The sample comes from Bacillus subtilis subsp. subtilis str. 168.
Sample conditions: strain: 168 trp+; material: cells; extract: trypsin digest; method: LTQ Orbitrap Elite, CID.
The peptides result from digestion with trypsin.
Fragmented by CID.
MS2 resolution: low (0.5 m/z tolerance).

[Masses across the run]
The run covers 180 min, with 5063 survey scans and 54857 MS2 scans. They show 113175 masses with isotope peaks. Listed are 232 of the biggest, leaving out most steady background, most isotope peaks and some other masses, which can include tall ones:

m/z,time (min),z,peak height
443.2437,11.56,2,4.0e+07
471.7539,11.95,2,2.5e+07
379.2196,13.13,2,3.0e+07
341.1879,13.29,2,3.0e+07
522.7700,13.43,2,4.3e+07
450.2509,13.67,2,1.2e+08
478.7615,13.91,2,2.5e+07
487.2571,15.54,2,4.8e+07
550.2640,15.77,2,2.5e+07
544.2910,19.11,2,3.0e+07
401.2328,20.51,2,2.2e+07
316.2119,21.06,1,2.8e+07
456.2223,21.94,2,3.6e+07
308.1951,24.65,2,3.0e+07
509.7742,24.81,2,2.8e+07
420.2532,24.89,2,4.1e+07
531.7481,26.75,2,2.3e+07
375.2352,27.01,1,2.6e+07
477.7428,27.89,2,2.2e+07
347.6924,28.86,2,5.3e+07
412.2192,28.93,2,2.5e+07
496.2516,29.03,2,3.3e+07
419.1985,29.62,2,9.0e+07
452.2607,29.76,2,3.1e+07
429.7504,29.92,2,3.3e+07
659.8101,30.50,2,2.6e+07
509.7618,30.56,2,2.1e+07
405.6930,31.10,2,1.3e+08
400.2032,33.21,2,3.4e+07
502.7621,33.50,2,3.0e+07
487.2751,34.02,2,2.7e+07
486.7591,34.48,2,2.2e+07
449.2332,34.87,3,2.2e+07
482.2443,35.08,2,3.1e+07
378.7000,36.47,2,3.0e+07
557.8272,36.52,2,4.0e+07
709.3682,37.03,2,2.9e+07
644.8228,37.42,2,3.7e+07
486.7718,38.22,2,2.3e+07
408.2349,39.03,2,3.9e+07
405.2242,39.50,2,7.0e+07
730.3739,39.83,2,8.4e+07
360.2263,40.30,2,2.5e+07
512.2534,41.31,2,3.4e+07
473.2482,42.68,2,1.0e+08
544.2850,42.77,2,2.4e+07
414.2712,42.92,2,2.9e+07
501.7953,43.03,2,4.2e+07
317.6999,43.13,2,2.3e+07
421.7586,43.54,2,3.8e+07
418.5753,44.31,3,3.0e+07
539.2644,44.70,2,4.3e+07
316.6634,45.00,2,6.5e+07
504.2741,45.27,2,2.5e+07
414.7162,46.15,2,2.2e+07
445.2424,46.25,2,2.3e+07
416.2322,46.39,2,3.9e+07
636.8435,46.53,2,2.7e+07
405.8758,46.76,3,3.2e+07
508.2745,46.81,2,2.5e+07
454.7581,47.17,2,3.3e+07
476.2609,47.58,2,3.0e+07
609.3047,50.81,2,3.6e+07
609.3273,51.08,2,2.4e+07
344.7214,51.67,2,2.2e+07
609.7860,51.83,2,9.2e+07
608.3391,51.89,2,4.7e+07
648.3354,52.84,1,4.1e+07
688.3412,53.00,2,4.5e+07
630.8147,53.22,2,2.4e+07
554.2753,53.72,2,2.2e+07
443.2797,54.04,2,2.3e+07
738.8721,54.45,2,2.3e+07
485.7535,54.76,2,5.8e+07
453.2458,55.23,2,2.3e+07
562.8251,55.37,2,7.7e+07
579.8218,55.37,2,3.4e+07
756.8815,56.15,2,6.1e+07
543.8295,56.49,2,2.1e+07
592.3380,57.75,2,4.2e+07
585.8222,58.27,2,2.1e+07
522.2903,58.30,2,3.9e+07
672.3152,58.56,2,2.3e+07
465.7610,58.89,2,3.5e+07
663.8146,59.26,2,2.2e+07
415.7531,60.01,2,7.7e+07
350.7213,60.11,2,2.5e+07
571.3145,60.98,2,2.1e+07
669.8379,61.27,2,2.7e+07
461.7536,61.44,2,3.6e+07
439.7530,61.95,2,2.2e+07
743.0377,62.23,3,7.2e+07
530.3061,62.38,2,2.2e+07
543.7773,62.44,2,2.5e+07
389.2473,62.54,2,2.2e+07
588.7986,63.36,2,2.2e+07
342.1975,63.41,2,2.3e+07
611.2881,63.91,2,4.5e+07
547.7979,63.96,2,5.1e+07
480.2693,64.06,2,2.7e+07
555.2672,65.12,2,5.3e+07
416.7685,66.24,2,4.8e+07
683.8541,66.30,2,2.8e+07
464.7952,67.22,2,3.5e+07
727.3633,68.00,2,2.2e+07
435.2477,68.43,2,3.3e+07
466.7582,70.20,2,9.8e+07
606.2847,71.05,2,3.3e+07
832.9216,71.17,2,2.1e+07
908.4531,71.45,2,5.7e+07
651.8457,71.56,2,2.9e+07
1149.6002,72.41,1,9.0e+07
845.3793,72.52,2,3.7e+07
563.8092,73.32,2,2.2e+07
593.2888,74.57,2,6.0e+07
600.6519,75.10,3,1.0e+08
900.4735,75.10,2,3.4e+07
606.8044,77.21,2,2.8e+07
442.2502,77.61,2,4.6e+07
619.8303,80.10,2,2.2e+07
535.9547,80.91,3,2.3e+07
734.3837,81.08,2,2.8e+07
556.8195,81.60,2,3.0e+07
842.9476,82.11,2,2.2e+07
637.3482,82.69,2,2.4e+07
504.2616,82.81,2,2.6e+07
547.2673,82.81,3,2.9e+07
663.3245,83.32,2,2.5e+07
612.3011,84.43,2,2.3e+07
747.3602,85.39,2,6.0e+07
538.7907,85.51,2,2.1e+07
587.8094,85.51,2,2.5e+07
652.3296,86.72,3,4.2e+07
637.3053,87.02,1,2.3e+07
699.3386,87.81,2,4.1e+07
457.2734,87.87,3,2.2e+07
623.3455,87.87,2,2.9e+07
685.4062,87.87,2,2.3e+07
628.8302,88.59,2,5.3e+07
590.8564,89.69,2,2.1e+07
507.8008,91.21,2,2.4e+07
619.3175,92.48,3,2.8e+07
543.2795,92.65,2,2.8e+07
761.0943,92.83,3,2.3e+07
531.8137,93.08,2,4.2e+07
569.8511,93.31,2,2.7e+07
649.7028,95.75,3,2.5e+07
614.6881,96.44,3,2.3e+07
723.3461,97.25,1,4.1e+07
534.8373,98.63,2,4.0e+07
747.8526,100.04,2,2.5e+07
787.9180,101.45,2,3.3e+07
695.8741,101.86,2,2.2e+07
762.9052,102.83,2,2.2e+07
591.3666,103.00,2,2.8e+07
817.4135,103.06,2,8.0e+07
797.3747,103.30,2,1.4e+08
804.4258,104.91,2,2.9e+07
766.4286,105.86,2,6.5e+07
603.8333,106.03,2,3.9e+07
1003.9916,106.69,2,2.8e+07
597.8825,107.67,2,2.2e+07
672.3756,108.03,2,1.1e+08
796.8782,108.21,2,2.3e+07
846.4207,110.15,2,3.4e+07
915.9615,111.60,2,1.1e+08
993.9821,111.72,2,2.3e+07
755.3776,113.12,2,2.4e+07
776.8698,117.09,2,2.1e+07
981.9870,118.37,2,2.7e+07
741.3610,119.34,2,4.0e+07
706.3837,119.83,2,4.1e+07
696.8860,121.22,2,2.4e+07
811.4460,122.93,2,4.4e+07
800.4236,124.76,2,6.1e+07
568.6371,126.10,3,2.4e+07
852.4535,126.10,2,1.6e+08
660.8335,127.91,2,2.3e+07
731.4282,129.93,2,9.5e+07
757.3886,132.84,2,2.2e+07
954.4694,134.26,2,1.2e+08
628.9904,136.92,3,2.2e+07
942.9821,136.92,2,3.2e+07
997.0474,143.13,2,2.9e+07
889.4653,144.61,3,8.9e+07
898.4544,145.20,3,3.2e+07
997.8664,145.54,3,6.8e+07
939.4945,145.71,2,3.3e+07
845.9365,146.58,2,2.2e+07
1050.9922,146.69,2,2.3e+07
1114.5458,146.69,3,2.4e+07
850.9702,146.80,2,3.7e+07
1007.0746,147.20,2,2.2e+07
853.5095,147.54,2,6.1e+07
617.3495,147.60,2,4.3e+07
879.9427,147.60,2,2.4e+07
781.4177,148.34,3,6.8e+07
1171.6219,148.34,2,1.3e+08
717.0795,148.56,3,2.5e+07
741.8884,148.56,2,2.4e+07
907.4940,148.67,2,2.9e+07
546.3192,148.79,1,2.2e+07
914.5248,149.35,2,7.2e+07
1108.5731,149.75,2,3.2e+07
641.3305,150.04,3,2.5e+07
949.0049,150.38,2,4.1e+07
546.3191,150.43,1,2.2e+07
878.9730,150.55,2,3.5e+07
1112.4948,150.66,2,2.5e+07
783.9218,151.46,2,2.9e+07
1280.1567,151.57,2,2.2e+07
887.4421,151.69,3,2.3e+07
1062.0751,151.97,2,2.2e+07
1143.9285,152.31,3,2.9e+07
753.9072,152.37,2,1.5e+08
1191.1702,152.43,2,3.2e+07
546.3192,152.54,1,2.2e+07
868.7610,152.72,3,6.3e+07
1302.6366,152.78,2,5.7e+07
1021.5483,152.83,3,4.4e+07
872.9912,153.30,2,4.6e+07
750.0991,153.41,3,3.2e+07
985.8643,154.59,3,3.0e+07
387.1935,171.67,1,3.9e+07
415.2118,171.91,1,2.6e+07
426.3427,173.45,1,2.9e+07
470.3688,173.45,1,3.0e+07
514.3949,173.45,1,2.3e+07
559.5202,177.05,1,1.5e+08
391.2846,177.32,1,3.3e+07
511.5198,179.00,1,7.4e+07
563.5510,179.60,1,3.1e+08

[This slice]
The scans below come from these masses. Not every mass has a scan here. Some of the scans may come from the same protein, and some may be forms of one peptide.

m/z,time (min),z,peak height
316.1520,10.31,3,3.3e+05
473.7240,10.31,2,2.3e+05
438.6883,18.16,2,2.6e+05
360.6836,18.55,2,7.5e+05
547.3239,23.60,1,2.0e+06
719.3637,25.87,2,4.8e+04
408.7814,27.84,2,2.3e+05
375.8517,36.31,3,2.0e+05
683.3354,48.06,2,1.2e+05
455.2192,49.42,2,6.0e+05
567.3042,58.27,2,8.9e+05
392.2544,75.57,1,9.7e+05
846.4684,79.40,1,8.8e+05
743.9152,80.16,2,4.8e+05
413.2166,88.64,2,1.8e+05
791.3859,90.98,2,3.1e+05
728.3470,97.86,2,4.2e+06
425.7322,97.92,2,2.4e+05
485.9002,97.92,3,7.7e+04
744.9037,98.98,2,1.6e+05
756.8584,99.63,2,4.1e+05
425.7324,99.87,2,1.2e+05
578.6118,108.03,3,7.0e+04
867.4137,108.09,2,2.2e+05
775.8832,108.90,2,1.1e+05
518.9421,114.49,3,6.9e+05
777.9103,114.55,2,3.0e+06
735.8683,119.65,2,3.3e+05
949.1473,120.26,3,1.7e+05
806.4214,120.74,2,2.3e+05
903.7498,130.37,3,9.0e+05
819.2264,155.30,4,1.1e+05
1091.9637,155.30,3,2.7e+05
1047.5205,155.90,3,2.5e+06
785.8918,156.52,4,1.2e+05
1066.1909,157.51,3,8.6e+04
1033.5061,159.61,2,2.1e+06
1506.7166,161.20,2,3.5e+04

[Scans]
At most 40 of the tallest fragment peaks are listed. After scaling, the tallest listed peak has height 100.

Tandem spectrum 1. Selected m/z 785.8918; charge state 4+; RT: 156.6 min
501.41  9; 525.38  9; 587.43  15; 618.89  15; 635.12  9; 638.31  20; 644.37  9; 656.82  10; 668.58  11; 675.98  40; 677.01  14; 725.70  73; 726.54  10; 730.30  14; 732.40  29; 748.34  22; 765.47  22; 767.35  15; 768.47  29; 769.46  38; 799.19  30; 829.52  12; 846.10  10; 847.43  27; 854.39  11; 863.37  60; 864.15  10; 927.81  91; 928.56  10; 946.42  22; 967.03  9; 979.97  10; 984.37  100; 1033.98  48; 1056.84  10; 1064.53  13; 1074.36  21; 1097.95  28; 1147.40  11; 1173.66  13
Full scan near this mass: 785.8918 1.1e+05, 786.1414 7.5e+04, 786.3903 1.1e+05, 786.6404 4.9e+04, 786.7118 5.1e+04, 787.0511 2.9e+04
Match: SDTDTEVVVQVIEQFVN(+0.98)GGLETEEAFRK (prob. 0.70); alternatively SDTDTEVVVQVIEQFVNGGLETEEAFRK as its M+1 isotope (prob. 0.05); alternatively another sequence or form (prob. 0.25)
Deamidation and a 13C precursor both add about 1 Da.
Peak assignments for the first candidate:
618.89 y11^2
730.30 b7-18
748.34 b7
846.10 b15^2
847.43 b8
863.37 y15^2
927.81 y16^2
946.42 b9
984.37 y17^2
1033.98 y18^2
1097.95 y19^2
1173.66 b11

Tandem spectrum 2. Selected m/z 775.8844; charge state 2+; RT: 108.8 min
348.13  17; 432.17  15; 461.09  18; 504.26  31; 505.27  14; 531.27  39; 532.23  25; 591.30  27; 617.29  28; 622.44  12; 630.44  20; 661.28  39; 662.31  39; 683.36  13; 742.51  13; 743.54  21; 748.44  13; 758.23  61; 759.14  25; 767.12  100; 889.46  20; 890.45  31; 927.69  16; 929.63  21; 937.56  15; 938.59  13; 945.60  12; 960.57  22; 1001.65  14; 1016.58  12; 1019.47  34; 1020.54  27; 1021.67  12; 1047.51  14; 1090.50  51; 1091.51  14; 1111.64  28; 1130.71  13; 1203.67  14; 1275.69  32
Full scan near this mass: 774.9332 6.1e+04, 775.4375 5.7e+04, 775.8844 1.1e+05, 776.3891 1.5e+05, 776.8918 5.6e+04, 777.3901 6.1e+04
Match: (+26.02)-ASYIAELDASDIEK (prob. 0.90)
Peak assignments:
348.13 b3
461.09 b4
504.26 y4
505.27 y4 iso1
532.23 b5
591.30 y5
661.28 b6
662.31 y6
767.12 p-18^2
889.46 b8
890.45 y8
960.57 b9
1019.47 y9
1020.54 y9 iso1
1047.51 b10
1090.50 y10
1091.51 y10 iso1
1203.67 y11
1275.69 b12

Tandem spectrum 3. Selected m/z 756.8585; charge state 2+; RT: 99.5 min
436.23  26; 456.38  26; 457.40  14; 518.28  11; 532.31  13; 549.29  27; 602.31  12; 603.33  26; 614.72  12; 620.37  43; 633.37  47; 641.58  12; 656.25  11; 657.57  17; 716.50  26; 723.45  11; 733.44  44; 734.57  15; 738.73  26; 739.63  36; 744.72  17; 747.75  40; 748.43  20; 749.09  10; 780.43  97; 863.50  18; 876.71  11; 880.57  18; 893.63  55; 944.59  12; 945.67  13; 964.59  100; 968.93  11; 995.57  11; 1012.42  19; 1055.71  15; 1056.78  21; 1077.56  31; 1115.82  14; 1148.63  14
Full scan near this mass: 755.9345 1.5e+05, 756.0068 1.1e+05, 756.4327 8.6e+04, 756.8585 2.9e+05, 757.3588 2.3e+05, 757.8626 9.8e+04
Match: (+57.02)-GSYAIALFDNDNR (prob. 0.55); alternatively another sequence or form (prob. 0.45)
Peak assignments:
436.23 b4
518.28 y4
549.29 b5
602.31 b6-18
620.37 b6
633.37 y5
733.44 b7
734.57 b7 iso1
747.75 p-18^2
780.43 y6
880.57 b8
893.63 y7
964.59 y8
995.57 b9
1077.56 y9
1148.63 y10

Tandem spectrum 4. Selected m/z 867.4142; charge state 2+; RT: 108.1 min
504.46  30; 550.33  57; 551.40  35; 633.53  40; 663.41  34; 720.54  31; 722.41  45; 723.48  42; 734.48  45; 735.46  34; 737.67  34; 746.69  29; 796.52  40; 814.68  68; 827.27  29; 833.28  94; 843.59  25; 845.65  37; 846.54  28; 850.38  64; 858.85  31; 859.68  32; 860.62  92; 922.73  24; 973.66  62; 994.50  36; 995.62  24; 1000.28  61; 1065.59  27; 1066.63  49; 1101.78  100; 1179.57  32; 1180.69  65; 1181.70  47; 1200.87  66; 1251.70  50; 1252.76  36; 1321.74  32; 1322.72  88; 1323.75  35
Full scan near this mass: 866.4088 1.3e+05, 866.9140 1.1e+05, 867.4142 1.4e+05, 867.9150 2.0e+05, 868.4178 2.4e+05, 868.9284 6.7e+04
Match: ELGIAANAMEALC(+57.02)DQK (prob. 0.99)
Peak assignments:
550.33 y4
663.41 y5
734.48 y6
746.69 y14^2
843.59 a9
858.85 p-18^2
994.50 y8
995.62 y8 iso1
1065.59 y9
1179.57 y10
1321.74 y12

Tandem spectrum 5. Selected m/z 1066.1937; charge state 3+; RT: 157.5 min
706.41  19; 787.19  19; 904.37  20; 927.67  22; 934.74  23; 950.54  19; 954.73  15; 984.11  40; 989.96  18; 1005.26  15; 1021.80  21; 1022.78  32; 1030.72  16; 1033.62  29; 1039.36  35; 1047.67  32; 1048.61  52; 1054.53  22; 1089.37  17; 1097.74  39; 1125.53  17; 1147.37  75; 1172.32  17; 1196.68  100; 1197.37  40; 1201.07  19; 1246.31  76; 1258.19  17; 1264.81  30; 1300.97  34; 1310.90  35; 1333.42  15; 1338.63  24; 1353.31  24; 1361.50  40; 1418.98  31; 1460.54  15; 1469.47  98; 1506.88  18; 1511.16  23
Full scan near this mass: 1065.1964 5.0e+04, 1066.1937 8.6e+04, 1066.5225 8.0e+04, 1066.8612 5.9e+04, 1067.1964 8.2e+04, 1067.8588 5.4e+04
Match: (+57.02)-SDTDTEVVVQVIEQFVNGGLETEEAFRK (prob. 0.20); alternatively SD(+57.02)TDTEVVVQVIEQFVNGGLETEEAFRK (prob. 0.10); alternatively another sequence or form (prob. 0.70)
Too few site-determining ions to place the modification firmly.
Peak assignments for the first candidate:
706.41 b6
787.19 b7-18
904.37 b8
927.67 y16^2
984.11 y17^2
1033.62 y18^2
1097.74 y19^2
1147.37 y20^2
1196.68 y21^2
1246.31 y22^2
1310.90 y23^2
1338.63 b24^2
1361.50 y24^2
1418.98 y25^2
1469.47 y26^2

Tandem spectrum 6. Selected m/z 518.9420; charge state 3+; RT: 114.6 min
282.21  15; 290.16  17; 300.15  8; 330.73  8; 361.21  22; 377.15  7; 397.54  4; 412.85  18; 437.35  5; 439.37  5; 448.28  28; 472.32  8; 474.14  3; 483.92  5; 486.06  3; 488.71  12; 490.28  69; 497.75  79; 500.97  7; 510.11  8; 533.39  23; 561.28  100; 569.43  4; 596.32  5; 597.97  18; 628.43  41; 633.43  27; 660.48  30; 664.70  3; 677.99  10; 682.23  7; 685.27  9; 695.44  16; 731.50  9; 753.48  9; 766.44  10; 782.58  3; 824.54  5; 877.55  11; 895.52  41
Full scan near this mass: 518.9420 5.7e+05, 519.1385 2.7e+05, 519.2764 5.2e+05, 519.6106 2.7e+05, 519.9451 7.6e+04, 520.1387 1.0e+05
Match: LSVPGDIAAAVAEADR (prob. 0.99)
Peak assignments:
282.21 b3-18
290.16 y2
300.15 b3
330.73 y6^2
361.21 y3
412.85 b9^2
437.35 y9^2
439.37 b10-18^2
448.28 b10^2
472.32 y4-18
490.28 y4
497.75 b11^2
533.39 b12^2
561.28 y5
569.43 b6
597.97 b13^2
628.43 y13^2
633.43 b14^2
660.48 y6
677.99 y14^2
731.50 y7
753.48 b8
824.54 b9
877.55 b10-18
895.52 b10

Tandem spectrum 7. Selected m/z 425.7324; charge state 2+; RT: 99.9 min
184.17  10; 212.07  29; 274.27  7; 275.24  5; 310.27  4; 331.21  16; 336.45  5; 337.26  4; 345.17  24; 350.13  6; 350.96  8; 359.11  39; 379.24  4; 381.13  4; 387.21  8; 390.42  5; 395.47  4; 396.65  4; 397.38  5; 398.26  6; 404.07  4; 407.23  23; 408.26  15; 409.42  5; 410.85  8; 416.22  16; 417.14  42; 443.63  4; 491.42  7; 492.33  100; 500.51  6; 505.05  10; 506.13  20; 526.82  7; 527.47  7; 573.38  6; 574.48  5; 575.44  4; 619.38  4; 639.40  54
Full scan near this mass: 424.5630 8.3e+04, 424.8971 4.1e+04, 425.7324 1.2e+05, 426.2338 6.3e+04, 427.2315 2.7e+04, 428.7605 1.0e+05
Match: (+26.02)-NAFFIGR (prob. 0.90)
Peak assignments:
184.17 a2
212.07 b2
331.21 a3
345.17 y3
359.11 b3
492.33 y4
506.13 b4
619.38 b5
639.40 y5

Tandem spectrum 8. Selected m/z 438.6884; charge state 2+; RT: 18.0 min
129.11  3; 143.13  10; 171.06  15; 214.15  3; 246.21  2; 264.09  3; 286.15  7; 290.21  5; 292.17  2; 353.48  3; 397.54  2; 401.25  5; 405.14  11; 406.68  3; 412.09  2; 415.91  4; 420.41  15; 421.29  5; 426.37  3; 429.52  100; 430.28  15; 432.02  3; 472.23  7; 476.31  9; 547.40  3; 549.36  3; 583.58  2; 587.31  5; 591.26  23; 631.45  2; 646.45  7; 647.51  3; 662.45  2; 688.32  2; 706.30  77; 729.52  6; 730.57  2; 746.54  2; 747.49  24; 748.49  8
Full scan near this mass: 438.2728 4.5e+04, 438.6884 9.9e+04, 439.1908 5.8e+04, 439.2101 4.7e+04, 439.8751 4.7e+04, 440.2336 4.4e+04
Match: GLDDADDR (prob. 0.99)
Peak assignments:
143.13 a2
171.06 b2
286.15 b3
290.21 y2
401.25 b4
405.14 y3
429.52 p-18^2
472.23 b5
476.31 y4
587.31 b6
591.26 y5
688.32 y6-18
706.30 y6

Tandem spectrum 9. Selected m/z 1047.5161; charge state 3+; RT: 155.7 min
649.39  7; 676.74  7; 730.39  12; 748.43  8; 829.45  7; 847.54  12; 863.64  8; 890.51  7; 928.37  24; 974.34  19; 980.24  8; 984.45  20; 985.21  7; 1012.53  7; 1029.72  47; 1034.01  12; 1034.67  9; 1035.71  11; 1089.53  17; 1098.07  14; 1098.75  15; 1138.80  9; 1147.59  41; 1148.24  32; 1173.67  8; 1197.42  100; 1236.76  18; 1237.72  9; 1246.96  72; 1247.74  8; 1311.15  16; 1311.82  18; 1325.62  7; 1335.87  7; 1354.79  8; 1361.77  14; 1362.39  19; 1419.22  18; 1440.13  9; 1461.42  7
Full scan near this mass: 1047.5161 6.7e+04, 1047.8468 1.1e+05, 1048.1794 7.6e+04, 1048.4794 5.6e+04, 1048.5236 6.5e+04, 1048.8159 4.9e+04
Match: SDTDTEVVVQVIEQFVN(+0.98)GGLETEEAFRK (prob. 0.75); alternatively another sequence or form (prob. 0.25)
Peak assignments:
649.39 b6
730.39 b7-18
748.43 b7
829.45 b8-18
847.54 b8
863.64 y15^2
928.37 b9-18 or y16^2
980.24 y26^3
984.45 y17^2
1034.01 y18^2
1098.07 y19^2
1138.80 y20-18^2
1147.59 y20^2
1173.67 b11
1197.42 y21^2
1236.76 y11
1237.72 y11 iso1
1246.96 y22^2
1361.77 y24^2
1419.22 y25^2

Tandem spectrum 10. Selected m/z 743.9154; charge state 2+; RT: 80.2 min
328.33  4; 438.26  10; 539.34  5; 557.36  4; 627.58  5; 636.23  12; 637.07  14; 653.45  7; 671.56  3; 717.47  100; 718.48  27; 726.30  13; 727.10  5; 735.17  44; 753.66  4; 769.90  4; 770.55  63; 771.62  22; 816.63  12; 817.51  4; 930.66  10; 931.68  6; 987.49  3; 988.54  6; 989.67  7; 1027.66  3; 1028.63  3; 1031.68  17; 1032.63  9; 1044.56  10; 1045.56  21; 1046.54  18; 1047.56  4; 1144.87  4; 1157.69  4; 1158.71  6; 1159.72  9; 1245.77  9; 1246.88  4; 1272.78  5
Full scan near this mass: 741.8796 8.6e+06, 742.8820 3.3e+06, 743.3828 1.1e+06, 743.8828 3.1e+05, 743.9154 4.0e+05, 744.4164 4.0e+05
Match: (+57.02)-ALTITNVPGSTLSR (prob. 0.40); alternatively another sequence or form (prob. 0.60)
Peak assignments:
438.26 b4-18
539.34 b5-18
557.36 b5
653.45 b6-18
671.56 b6
717.47 y7
718.48 y7 iso1
735.17 p-18^2
753.66 b7-17
770.55 b7
771.62 b7 iso1
816.63 y8
817.51 y8 iso1
930.66 y9
931.68 y9 iso1
1031.68 y10
1032.63 y10 iso1
1144.87 y11
1245.77 y12
1246.88 y12 iso1

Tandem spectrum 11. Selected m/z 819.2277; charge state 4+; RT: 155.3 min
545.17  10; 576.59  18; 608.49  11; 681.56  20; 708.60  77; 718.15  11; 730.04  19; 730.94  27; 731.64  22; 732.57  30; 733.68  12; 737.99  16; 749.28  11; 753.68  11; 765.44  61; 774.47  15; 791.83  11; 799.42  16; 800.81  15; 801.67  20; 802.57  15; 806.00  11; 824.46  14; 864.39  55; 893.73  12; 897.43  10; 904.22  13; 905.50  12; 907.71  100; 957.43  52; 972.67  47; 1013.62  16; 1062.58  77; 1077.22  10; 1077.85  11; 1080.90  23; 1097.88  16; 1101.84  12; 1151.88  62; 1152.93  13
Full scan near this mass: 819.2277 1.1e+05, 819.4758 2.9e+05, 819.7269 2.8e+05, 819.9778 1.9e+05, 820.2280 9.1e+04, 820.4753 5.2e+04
Match: FVLPEVNPALAPLVSVVPLQLIAYYAALHR (prob. 0.90)
Peak assignments:
576.59 y15^3 or b11^2
708.60 y19^3
732.57 y20^3
774.47 b15^2
799.42 b7
824.46 b16^2
864.39 y15^2
893.73 y7
907.71 y16^2
957.43 y17^2
972.67 y27^3
1013.62 y18^2
1062.58 y19^2
1077.85 y9
1097.88 y20^2
1151.88 b11
1152.93 b11 iso1

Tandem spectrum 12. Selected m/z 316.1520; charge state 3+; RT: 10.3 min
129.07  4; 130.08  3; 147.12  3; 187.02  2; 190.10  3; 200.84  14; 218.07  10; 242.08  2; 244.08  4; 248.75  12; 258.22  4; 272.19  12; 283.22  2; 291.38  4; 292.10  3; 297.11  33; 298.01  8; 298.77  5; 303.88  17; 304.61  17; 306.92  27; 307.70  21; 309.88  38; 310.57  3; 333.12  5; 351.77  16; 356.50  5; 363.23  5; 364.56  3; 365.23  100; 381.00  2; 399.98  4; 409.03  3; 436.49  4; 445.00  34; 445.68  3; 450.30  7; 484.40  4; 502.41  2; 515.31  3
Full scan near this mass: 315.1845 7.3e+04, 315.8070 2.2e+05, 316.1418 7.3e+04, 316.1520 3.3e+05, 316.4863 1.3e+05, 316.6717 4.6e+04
Match: GC(+57.02)DVDKPR (prob. 0.99)
Peak assignments:
190.10 a2
200.84 y3^2
218.07 b2
272.19 y2
297.11 y7^3
333.12 b3
365.23 y6^2
445.00 y7^2
515.31 y4

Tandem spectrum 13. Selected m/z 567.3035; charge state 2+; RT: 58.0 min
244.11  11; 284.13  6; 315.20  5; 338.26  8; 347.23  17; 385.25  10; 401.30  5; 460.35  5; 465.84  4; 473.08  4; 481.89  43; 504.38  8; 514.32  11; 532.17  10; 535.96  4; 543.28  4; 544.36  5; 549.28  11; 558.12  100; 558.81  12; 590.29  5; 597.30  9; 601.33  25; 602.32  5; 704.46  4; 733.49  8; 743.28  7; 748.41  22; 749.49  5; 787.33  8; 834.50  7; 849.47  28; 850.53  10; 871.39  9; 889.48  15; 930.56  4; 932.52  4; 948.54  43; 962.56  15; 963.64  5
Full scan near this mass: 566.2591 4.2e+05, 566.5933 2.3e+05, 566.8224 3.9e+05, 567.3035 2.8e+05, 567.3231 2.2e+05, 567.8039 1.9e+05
Match: (+57.02)-GANTC(+57.02)IISLK (prob. 0.65); alternatively another sequence or form (prob. 0.35)
Peak assignments:
347.23 y3
401.30 b4
460.35 y4
543.28 b5-18
558.12 p-18^2
733.49 y6
787.33 b7
834.50 y7
930.56 y8-18
948.54 y8

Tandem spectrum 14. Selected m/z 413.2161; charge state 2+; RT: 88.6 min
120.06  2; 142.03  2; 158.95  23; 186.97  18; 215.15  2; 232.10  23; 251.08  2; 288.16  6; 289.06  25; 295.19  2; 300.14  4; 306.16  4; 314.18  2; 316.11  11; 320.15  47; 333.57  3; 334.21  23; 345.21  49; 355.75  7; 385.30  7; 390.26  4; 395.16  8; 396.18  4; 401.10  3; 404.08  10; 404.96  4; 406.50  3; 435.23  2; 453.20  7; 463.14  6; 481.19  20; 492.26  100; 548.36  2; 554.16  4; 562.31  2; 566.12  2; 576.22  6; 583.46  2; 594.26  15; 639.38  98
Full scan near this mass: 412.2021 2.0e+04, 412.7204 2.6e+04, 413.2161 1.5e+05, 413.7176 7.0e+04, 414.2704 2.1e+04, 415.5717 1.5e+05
Relative to scan 7, the neutral mass is about 25.03 Da lighter. The peaks in common include scan 7's y3, y4 and y5. Shifted by that mass: that scan's b2 to 186.97, b3 to 334.21, b4 to 481.19, b5 to 594.26.
Match: N(+0.98)AFFIGR (prob. 0.99)
Peak assignments:
120.06 F immonium
158.95 a2
186.97 b2
215.15 y2-17
232.10 y2
306.16 a3
316.11 b3-18
320.15 y5^2
334.21 b3
345.21 y3
355.75 y6^2
404.08 p-18^2
453.20 a4
463.14 b4-18
481.19 b4
492.26 y4
576.22 b5-18
594.26 b5
639.38 y5

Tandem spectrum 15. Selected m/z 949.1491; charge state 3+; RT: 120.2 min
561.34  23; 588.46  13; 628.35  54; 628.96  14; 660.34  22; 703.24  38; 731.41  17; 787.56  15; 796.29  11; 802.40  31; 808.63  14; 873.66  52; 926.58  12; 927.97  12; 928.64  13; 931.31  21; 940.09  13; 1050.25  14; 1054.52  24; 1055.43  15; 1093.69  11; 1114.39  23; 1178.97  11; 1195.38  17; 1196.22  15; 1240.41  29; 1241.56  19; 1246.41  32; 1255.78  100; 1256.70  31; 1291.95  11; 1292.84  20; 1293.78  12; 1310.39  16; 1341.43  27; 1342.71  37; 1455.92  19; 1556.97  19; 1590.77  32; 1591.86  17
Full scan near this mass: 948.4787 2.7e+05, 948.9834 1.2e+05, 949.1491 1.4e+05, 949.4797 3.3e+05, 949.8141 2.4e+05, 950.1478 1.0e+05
Against scan 6, the neutral mass is about 1290.62 Da heavier. Recurring here: scan 6's y5, y6, y7 and y13^2. Shifted by that mass, divided by the ion's charge: scan 6's b3 to 1590.77 (b14 here), b10^2 to 1093.69 (b21^2 here), b12^2 to 1178.97 (b23^2 here).
Match: IIQTYQDEN(+0.98)GKLSVPGDIAAAVAEADR (prob. 0.90)
Peak assignments:
561.34 y5
628.35 y13^2
660.34 y6
703.24 b12^2
731.41 y7
796.29 b14^2
802.40 y8
927.97 y19^2
1050.25 y21^2
1093.69 b21^2
1114.39 y22^2
1178.97 b23^2
1246.41 y24^2
1255.78 y13
1256.70 y13 iso1
1310.39 y25^2
1590.77 b14
1591.86 b14 iso1

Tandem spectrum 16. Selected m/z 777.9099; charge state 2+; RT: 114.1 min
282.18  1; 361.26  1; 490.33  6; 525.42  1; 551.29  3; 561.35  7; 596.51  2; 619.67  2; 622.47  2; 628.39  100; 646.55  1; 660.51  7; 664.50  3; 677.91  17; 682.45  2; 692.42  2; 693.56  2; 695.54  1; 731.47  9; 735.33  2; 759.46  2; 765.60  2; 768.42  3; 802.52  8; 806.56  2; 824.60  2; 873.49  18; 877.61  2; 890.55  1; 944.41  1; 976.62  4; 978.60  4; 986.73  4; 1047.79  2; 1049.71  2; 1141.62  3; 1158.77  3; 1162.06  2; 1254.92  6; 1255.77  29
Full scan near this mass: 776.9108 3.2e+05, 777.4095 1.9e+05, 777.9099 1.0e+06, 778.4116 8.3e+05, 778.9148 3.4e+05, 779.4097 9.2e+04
Same neutral mass as scan 6, in a different charge state and at about the same time. Shared peaks include scan 6's b9, y3, y4, y5, y6, y7, y13^2 and y14^2.
Match: LSVPGDIAAAVAEADR (prob. 0.99)
Peak assignments:
361.26 y3
490.33 y4
561.35 y5
628.39 y13^2
660.51 y6
664.50 b7-18
677.91 y14^2
682.45 b7
731.47 y7
802.52 y8
806.56 b9-18
824.60 b9
873.49 y9
877.61 b10-18
976.62 b11-18
986.73 y10
1141.62 y12-17
1158.77 y12
1255.77 y13

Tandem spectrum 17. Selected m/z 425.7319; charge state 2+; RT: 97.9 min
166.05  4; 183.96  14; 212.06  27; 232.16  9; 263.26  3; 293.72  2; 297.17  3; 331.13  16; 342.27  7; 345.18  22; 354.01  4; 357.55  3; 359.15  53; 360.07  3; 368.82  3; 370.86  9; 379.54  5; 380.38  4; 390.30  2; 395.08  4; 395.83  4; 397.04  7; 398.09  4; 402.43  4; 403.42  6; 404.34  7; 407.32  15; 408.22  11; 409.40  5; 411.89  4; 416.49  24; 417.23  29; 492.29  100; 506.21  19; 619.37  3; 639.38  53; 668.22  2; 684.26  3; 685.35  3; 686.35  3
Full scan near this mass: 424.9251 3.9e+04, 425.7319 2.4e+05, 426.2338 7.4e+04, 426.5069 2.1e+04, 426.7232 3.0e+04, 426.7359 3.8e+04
The same precursor as scan 7, but 2 min earlier. Recurring here: that scan's b2, b3, b4, b5, y3, y4 and y5.
Match: (+26.02)-NAFFIGR (prob. 0.85); alternatively another sequence or form (prob. 0.15)
Peak assignments:
183.96 a2
212.06 b2
232.16 y2
331.13 a3
342.27 b3-17
345.18 y3
359.15 b3
360.07 b3 iso1
416.49 p-18^2
492.29 y4
506.21 b4
619.37 b5
639.38 y5

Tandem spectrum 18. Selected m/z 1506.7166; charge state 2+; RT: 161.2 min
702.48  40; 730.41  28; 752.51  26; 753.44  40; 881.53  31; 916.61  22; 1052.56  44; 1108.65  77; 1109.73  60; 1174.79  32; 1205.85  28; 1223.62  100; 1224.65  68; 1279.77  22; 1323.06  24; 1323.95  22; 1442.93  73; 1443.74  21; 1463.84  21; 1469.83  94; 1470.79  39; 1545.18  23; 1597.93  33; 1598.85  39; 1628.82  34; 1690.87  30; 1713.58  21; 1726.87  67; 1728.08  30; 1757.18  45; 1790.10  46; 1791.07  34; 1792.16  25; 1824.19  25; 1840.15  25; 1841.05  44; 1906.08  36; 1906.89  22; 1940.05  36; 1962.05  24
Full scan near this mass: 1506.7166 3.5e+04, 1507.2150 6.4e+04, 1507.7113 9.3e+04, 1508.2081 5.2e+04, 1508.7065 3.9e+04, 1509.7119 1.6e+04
Match: SDTDTEVVVQVIEQFVN(+0.98)GGLETEEAFR (prob. 0.70); alternatively another sequence or form (prob. 0.30)
Peak assignments:
730.41 b7-18
752.51 y6
881.53 y7
1108.65 y10
1109.73 y10 iso1
1223.62 y11
1224.65 y11 iso1
1469.83 y13
1470.79 y13 iso1
1597.93 y14
1598.85 y14 iso1
1690.87 b15
1726.87 y15
1790.10 b16
1791.07 b16 iso1
1840.15 y16
1962.05 b18

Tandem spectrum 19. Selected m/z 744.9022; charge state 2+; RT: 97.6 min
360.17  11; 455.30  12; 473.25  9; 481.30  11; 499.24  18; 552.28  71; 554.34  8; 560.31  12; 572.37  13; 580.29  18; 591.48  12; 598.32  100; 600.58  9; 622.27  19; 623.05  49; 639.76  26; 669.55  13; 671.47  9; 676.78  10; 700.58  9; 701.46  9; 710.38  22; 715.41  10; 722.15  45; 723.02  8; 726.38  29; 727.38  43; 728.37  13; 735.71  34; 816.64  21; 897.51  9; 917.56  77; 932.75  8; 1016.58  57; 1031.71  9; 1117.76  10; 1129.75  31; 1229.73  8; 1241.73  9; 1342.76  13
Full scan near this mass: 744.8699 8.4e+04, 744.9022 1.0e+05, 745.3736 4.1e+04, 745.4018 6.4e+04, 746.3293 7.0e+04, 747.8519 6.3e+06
Match: EMVIVTDDQVVIK (prob. 0.99)
Peak assignments:
360.17 b3
455.30 b4-18
473.25 b4
554.34 b5-18
572.37 b5
671.47 y12-18^2
701.46 y6
735.71 p-18^2
816.64 y7
917.56 y8
1016.58 y9
1129.75 y10
1229.73 b11
1342.76 b12

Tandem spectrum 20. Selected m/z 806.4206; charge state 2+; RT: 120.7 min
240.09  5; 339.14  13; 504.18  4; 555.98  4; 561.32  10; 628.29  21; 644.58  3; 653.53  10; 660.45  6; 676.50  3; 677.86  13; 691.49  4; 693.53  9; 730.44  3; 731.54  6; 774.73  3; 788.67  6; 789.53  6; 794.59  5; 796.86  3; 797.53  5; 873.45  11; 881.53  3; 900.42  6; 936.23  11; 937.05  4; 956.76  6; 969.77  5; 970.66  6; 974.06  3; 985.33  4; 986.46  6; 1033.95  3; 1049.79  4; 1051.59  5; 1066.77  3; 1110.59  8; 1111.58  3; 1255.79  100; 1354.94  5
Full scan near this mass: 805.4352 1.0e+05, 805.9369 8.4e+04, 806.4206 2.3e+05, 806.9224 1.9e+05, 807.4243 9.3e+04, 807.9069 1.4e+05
Match: (+57.02)-LSVPGDIAAAVAEADR (prob. 0.35); alternatively another sequence or form (prob. 0.65)
Peak assignments:
240.09 b2-18
339.14 b3-18
561.32 y5
628.29 y13^2
660.45 y6
677.86 y14^2
731.54 y7
797.53 p-18^2
873.45 y9
881.53 b9
986.46 y10
1051.59 b11
1255.79 y13
1354.94 y14

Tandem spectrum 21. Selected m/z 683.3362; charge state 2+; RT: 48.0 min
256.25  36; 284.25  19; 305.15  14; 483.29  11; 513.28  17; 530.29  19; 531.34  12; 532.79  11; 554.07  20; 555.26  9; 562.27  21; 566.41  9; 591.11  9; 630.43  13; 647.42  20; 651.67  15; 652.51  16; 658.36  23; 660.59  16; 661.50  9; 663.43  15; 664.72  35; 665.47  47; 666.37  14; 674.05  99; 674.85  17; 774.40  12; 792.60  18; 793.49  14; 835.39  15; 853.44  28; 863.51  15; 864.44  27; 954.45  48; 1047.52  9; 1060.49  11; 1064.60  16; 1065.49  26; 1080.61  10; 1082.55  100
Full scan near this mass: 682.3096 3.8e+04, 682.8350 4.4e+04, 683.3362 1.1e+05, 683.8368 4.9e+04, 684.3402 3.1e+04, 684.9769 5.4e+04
Match: (+57.02)-IIQTYQDENGK (prob. 0.30); alternatively another sequence or form (prob. 0.70)
Peak assignments:
256.25 a2
284.25 b2
513.28 b4
562.27 y5
658.36 b5-18
674.05 p-18^2
835.39 y7-18
853.44 y7
954.45 y8
1065.49 y9-17
1082.55 y9

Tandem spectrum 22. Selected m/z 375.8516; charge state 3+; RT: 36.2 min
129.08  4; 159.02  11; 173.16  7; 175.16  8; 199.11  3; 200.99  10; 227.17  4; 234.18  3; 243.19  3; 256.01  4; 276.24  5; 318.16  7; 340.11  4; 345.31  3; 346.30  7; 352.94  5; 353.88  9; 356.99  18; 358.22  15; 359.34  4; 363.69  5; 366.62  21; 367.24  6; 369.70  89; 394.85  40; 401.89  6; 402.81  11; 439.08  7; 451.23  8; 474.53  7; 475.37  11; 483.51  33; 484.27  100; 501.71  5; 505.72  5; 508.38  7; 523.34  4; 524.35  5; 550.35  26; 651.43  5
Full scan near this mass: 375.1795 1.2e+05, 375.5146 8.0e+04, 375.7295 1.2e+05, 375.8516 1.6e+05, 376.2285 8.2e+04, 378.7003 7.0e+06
Match: GTYPHYM(+15.99)LK (prob. 0.85); alternatively another sequence or form (prob. 0.15)
Peak assignments:
129.08 y1-18
159.02 b2
200.99 b4-18^2
243.19 y2-17
356.99 y8^3
369.70 p-18^3
402.81 y6^2
484.27 y7^2

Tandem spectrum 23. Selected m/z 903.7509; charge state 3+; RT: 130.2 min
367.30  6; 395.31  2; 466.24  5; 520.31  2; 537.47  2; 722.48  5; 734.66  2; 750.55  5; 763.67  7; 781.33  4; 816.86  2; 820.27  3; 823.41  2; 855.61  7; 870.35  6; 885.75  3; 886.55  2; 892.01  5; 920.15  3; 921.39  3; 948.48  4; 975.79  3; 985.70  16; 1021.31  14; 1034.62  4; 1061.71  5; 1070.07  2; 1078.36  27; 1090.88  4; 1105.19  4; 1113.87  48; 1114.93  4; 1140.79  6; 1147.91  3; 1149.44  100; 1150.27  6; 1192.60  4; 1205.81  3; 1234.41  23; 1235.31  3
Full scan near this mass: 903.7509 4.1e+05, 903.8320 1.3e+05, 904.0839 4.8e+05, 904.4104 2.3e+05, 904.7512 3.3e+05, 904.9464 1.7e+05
Match: ELGIAANAMEALC(+57.02)DQKDEMEMIAR (prob. 0.99)
Peak assignments:
395.31 b4-18
466.24 b5-18
722.48 b8-18
750.55 y6
855.61 y14^2
920.15 y15^2
985.70 y16^2
1021.31 y17^2
1078.36 y18^2
1113.87 y19^2
1149.44 y20^2
1205.81 y21^2
1234.41 y22^2

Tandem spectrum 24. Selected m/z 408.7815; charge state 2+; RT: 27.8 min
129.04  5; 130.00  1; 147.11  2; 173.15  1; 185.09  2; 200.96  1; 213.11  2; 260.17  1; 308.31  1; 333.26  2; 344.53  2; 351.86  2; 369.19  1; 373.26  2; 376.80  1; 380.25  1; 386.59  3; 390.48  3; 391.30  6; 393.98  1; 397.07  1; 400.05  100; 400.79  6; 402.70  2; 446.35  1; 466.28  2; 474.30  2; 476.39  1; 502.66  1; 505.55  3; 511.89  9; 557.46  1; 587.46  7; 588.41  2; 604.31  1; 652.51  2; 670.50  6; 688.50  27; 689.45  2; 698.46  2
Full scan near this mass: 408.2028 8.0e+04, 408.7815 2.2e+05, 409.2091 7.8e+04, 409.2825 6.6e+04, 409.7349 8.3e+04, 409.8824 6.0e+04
Match: KTLTLLK (prob. 0.99)
Peak assignments:
129.04 y1-18
147.11 y1
400.05 p-18^2
587.46 y5
588.41 y5 iso1
652.51 b6-18
688.50 y6
689.45 y6 iso1

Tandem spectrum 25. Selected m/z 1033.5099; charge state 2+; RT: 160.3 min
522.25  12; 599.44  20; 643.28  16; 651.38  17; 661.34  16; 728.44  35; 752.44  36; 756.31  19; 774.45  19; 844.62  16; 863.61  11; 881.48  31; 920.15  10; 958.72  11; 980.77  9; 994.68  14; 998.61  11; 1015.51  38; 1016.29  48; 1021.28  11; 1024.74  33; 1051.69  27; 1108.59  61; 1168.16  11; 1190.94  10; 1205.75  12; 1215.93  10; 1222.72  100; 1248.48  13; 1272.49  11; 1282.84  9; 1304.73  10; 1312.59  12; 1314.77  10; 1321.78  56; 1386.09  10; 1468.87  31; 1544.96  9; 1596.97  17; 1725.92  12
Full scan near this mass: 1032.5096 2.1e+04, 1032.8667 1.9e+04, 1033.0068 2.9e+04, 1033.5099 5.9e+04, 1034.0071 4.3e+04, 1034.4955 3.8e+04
Match: QVIEQFVNGGLETEEAFR (prob. 0.99)
Peak assignments:
522.25 y4
651.38 y5
661.34 y12^2
728.44 b6-17
752.44 y6
844.62 b7
863.61 y15^2 or y7-18
881.48 y7
920.15 y16^2
958.72 b8
994.68 y8
998.61 b9-17
1015.51 b9
1024.74 p-18^2
1051.69 y9
1108.59 y10
1205.75 y11-17
1222.72 y11
1304.73 y12-17
1314.77 b12
1321.78 y12
1468.87 y13
1544.96 b14
1596.97 y14
1725.92 y15

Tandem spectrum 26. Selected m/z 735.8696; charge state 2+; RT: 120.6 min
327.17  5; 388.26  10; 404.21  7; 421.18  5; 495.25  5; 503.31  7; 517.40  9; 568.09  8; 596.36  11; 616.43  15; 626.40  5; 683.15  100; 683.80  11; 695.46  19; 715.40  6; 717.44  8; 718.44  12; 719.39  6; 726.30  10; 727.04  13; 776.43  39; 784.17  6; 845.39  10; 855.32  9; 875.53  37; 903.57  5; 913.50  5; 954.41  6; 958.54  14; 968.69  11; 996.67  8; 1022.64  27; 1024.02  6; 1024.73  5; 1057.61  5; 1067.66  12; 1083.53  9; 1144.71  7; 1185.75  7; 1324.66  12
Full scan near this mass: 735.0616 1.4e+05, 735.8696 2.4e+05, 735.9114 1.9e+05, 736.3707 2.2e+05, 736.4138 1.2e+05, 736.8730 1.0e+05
Match: GLDYFVC(+57.02)VEGALK (prob. 0.99)
Peak assignments:
388.26 y4
421.18 a4
517.40 y5
596.36 b5
616.43 y6
695.46 b6
727.04 p-18^2
776.43 y7
855.32 b7
875.53 y8
954.41 b8
1022.64 y9
1083.53 b9
1185.75 y10
1324.66 b12

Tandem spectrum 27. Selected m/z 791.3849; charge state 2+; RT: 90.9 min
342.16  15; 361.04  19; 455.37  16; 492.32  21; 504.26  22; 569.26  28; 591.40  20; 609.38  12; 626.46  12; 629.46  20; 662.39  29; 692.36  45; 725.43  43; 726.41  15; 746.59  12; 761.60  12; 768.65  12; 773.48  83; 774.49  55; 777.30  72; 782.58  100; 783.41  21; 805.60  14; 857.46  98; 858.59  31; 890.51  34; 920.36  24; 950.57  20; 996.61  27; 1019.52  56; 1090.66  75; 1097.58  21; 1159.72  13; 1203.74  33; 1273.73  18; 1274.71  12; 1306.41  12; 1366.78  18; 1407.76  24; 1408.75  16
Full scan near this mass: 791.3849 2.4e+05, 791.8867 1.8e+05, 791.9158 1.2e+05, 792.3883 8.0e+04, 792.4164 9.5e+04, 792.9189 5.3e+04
Compared with scan 2, this peptide measures about 31.00 Da heavier. The peaks in common include scan 2's y4, y5, y6, y8, y9, y10 and y11. Shifted by that mass: scan 2's b4 to 492.32, b6 to 692.36, b8 to 920.36.
Match: (+57.02)-ASYIAELDASDIEK (prob. 0.65); alternatively another sequence or form (prob. 0.35)
Peak assignments:
361.04 b3-18
492.32 b4
504.26 y4
591.40 y5
662.39 y6
692.36 b6
777.30 y7
782.58 p-18^2
805.60 b7
890.51 y8
920.36 b8
1019.52 y9
1090.66 y10
1203.74 y11
1366.78 y12
1407.76 a13

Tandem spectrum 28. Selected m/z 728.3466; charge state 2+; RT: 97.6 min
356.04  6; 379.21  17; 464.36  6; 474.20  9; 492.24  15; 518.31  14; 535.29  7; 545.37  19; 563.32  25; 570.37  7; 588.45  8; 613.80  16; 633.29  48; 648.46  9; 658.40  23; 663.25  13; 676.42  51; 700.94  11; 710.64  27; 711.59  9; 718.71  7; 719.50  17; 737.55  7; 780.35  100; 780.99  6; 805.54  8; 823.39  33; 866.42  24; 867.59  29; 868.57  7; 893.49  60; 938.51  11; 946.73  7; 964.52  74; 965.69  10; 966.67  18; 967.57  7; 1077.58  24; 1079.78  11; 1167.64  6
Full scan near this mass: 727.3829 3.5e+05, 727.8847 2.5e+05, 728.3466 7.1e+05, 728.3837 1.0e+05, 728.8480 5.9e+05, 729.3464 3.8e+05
Match: GSYAIALFDNDNR (prob. 0.99)
Peak assignments:
379.21 b4
464.36 a5
474.20 b5-18
492.24 b5
518.31 y4
535.29 a6
545.37 b6-18
563.32 b6
633.29 y5
648.46 a7
658.40 b7-18
676.42 b7
719.50 p-18^2
780.35 y6
805.54 b8-18
823.39 b8
893.49 y7
938.51 b9
964.52 y8
965.69 y8 iso1
1077.58 y9
1167.64 b11

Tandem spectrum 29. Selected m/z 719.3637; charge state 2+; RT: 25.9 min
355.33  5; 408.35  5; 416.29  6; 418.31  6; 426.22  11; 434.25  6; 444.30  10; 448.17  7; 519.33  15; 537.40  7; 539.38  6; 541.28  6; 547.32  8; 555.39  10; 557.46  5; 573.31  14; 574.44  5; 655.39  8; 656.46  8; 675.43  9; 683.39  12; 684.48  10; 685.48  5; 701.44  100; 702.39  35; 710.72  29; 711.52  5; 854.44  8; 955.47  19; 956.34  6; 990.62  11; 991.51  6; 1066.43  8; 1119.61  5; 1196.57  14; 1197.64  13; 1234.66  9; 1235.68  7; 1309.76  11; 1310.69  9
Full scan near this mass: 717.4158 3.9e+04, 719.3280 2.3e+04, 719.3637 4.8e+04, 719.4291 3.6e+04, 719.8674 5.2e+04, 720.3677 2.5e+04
Match: KIIQTYQDEN(+0.98)GK (prob. 0.98)
Peak assignments:
355.33 b3
448.17 y4
655.39 y11^2
710.72 p-18^2
854.44 y7
955.47 y8
956.34 y8 iso1
990.62 b8
991.51 b8 iso1
1066.43 y9-17
1119.61 b9
1196.57 y10
1197.64 y10 iso1
1234.66 b10
1235.68 b10 iso1
1309.76 y11
1310.69 y11 iso1

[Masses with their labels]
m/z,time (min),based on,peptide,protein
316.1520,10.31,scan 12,GC(+57.02)DVDKPR,glmS
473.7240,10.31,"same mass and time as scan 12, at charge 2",GC(+57.02)DVDKPR,glmS
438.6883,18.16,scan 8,GLDDADDR,glmS
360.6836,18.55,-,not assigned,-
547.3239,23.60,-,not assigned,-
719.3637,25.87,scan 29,KIIQTYQDEN(+0.98)GK,glmS
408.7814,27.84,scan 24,KTLTLLK,glmS
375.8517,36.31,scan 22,GTYPHYM(+15.99)LK,glmS
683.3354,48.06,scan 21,(+57.02)-IIQTYQDENGK (only a guess),"glmS, if the peptide is right"
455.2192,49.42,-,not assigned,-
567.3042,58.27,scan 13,(+57.02)-GANTC(+57.02)IISLK (uncertain),"glmS, if the peptide is right"
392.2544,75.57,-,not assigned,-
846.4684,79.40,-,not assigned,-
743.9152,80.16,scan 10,(+57.02)-ALTITNVPGSTLSR (only a guess),"glmS, if the peptide is right"
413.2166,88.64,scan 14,N(+0.98)AFFIGR,glmS
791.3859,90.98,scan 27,(+57.02)-ASYIAELDASDIEK (uncertain),"glmS, if the peptide is right"
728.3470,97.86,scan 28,GSYAIALFDNDNR,glmS
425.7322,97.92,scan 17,(+26.02)-NAFFIGR,glmS
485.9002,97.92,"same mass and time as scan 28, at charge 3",GSYAIALFDNDNR,glmS
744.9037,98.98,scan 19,EMVIVTDDQVVIK,glmS
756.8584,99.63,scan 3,(+57.02)-GSYAIALFDNDNR (uncertain),"glmS, if the peptide is right"
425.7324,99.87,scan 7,(+26.02)-NAFFIGR,glmS
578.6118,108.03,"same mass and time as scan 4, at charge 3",ELGIAANAMEALC(+57.02)DQK,glmS
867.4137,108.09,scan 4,ELGIAANAMEALC(+57.02)DQK,glmS
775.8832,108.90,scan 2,(+26.02)-ASYIAELDASDIEK,glmS
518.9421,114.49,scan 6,LSVPGDIAAAVAEADR,glmS
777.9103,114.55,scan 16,LSVPGDIAAAVAEADR,glmS
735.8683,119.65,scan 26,GLDYFVC(+57.02)VEGALK,glmS
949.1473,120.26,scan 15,IIQTYQDEN(+0.98)GKLSVPGDIAAAVAEADR,glmS
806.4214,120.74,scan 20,(+57.02)-LSVPGDIAAAVAEADR (only a guess),"glmS, if the peptide is right"
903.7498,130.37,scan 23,ELGIAANAMEALC(+57.02)DQKDEMEMIAR,glmS
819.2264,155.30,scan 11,FVLPEVNPALAPLVSVVPLQLIAYYAALHR,glmS
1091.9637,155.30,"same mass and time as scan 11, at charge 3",FVLPEVNPALAPLVSVVPLQLIAYYAALHR,glmS
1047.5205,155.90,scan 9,SDTDTEVVVQVIEQFVN(+0.98)GGLETEEAFRK (uncertain),"glmS, if the peptide is right"
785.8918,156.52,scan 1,SDTDTEVVVQVIEQFVN(+0.98)GGLETEEAFRK (uncertain),"glmS, if the peptide is right"
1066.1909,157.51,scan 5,(+57.02)-SDTDTEVVVQVIEQFVNGGLETEEAFRK (only a guess),"glmS, if the peptide is right"
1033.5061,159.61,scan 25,QVIEQFVNGGLETEEAFR,glmS
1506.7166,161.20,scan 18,SDTDTEVVVQVIEQFVN(+0.98)GGLETEEAFR (uncertain),"glmS, if the peptide is right"

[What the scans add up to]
- Scans 2, 4, 6, 7, 8, 11, 12, 14, 15, 16, 17, 19, 22, 23, 24, 25, 26, 28 and 29: 16 peptides of Glutamine--fructose-6-phosphate aminotransferase [isomerizing] (glmS, P0CI73). These scans cover residues 129-166, 210-222, 232-254, 265-292, 431-454, 462-481 and 546-591 of its 600 residues. Scans 1, 3, 5, 9, 10, 13, 18, 20, 21 and 27 may belong here too.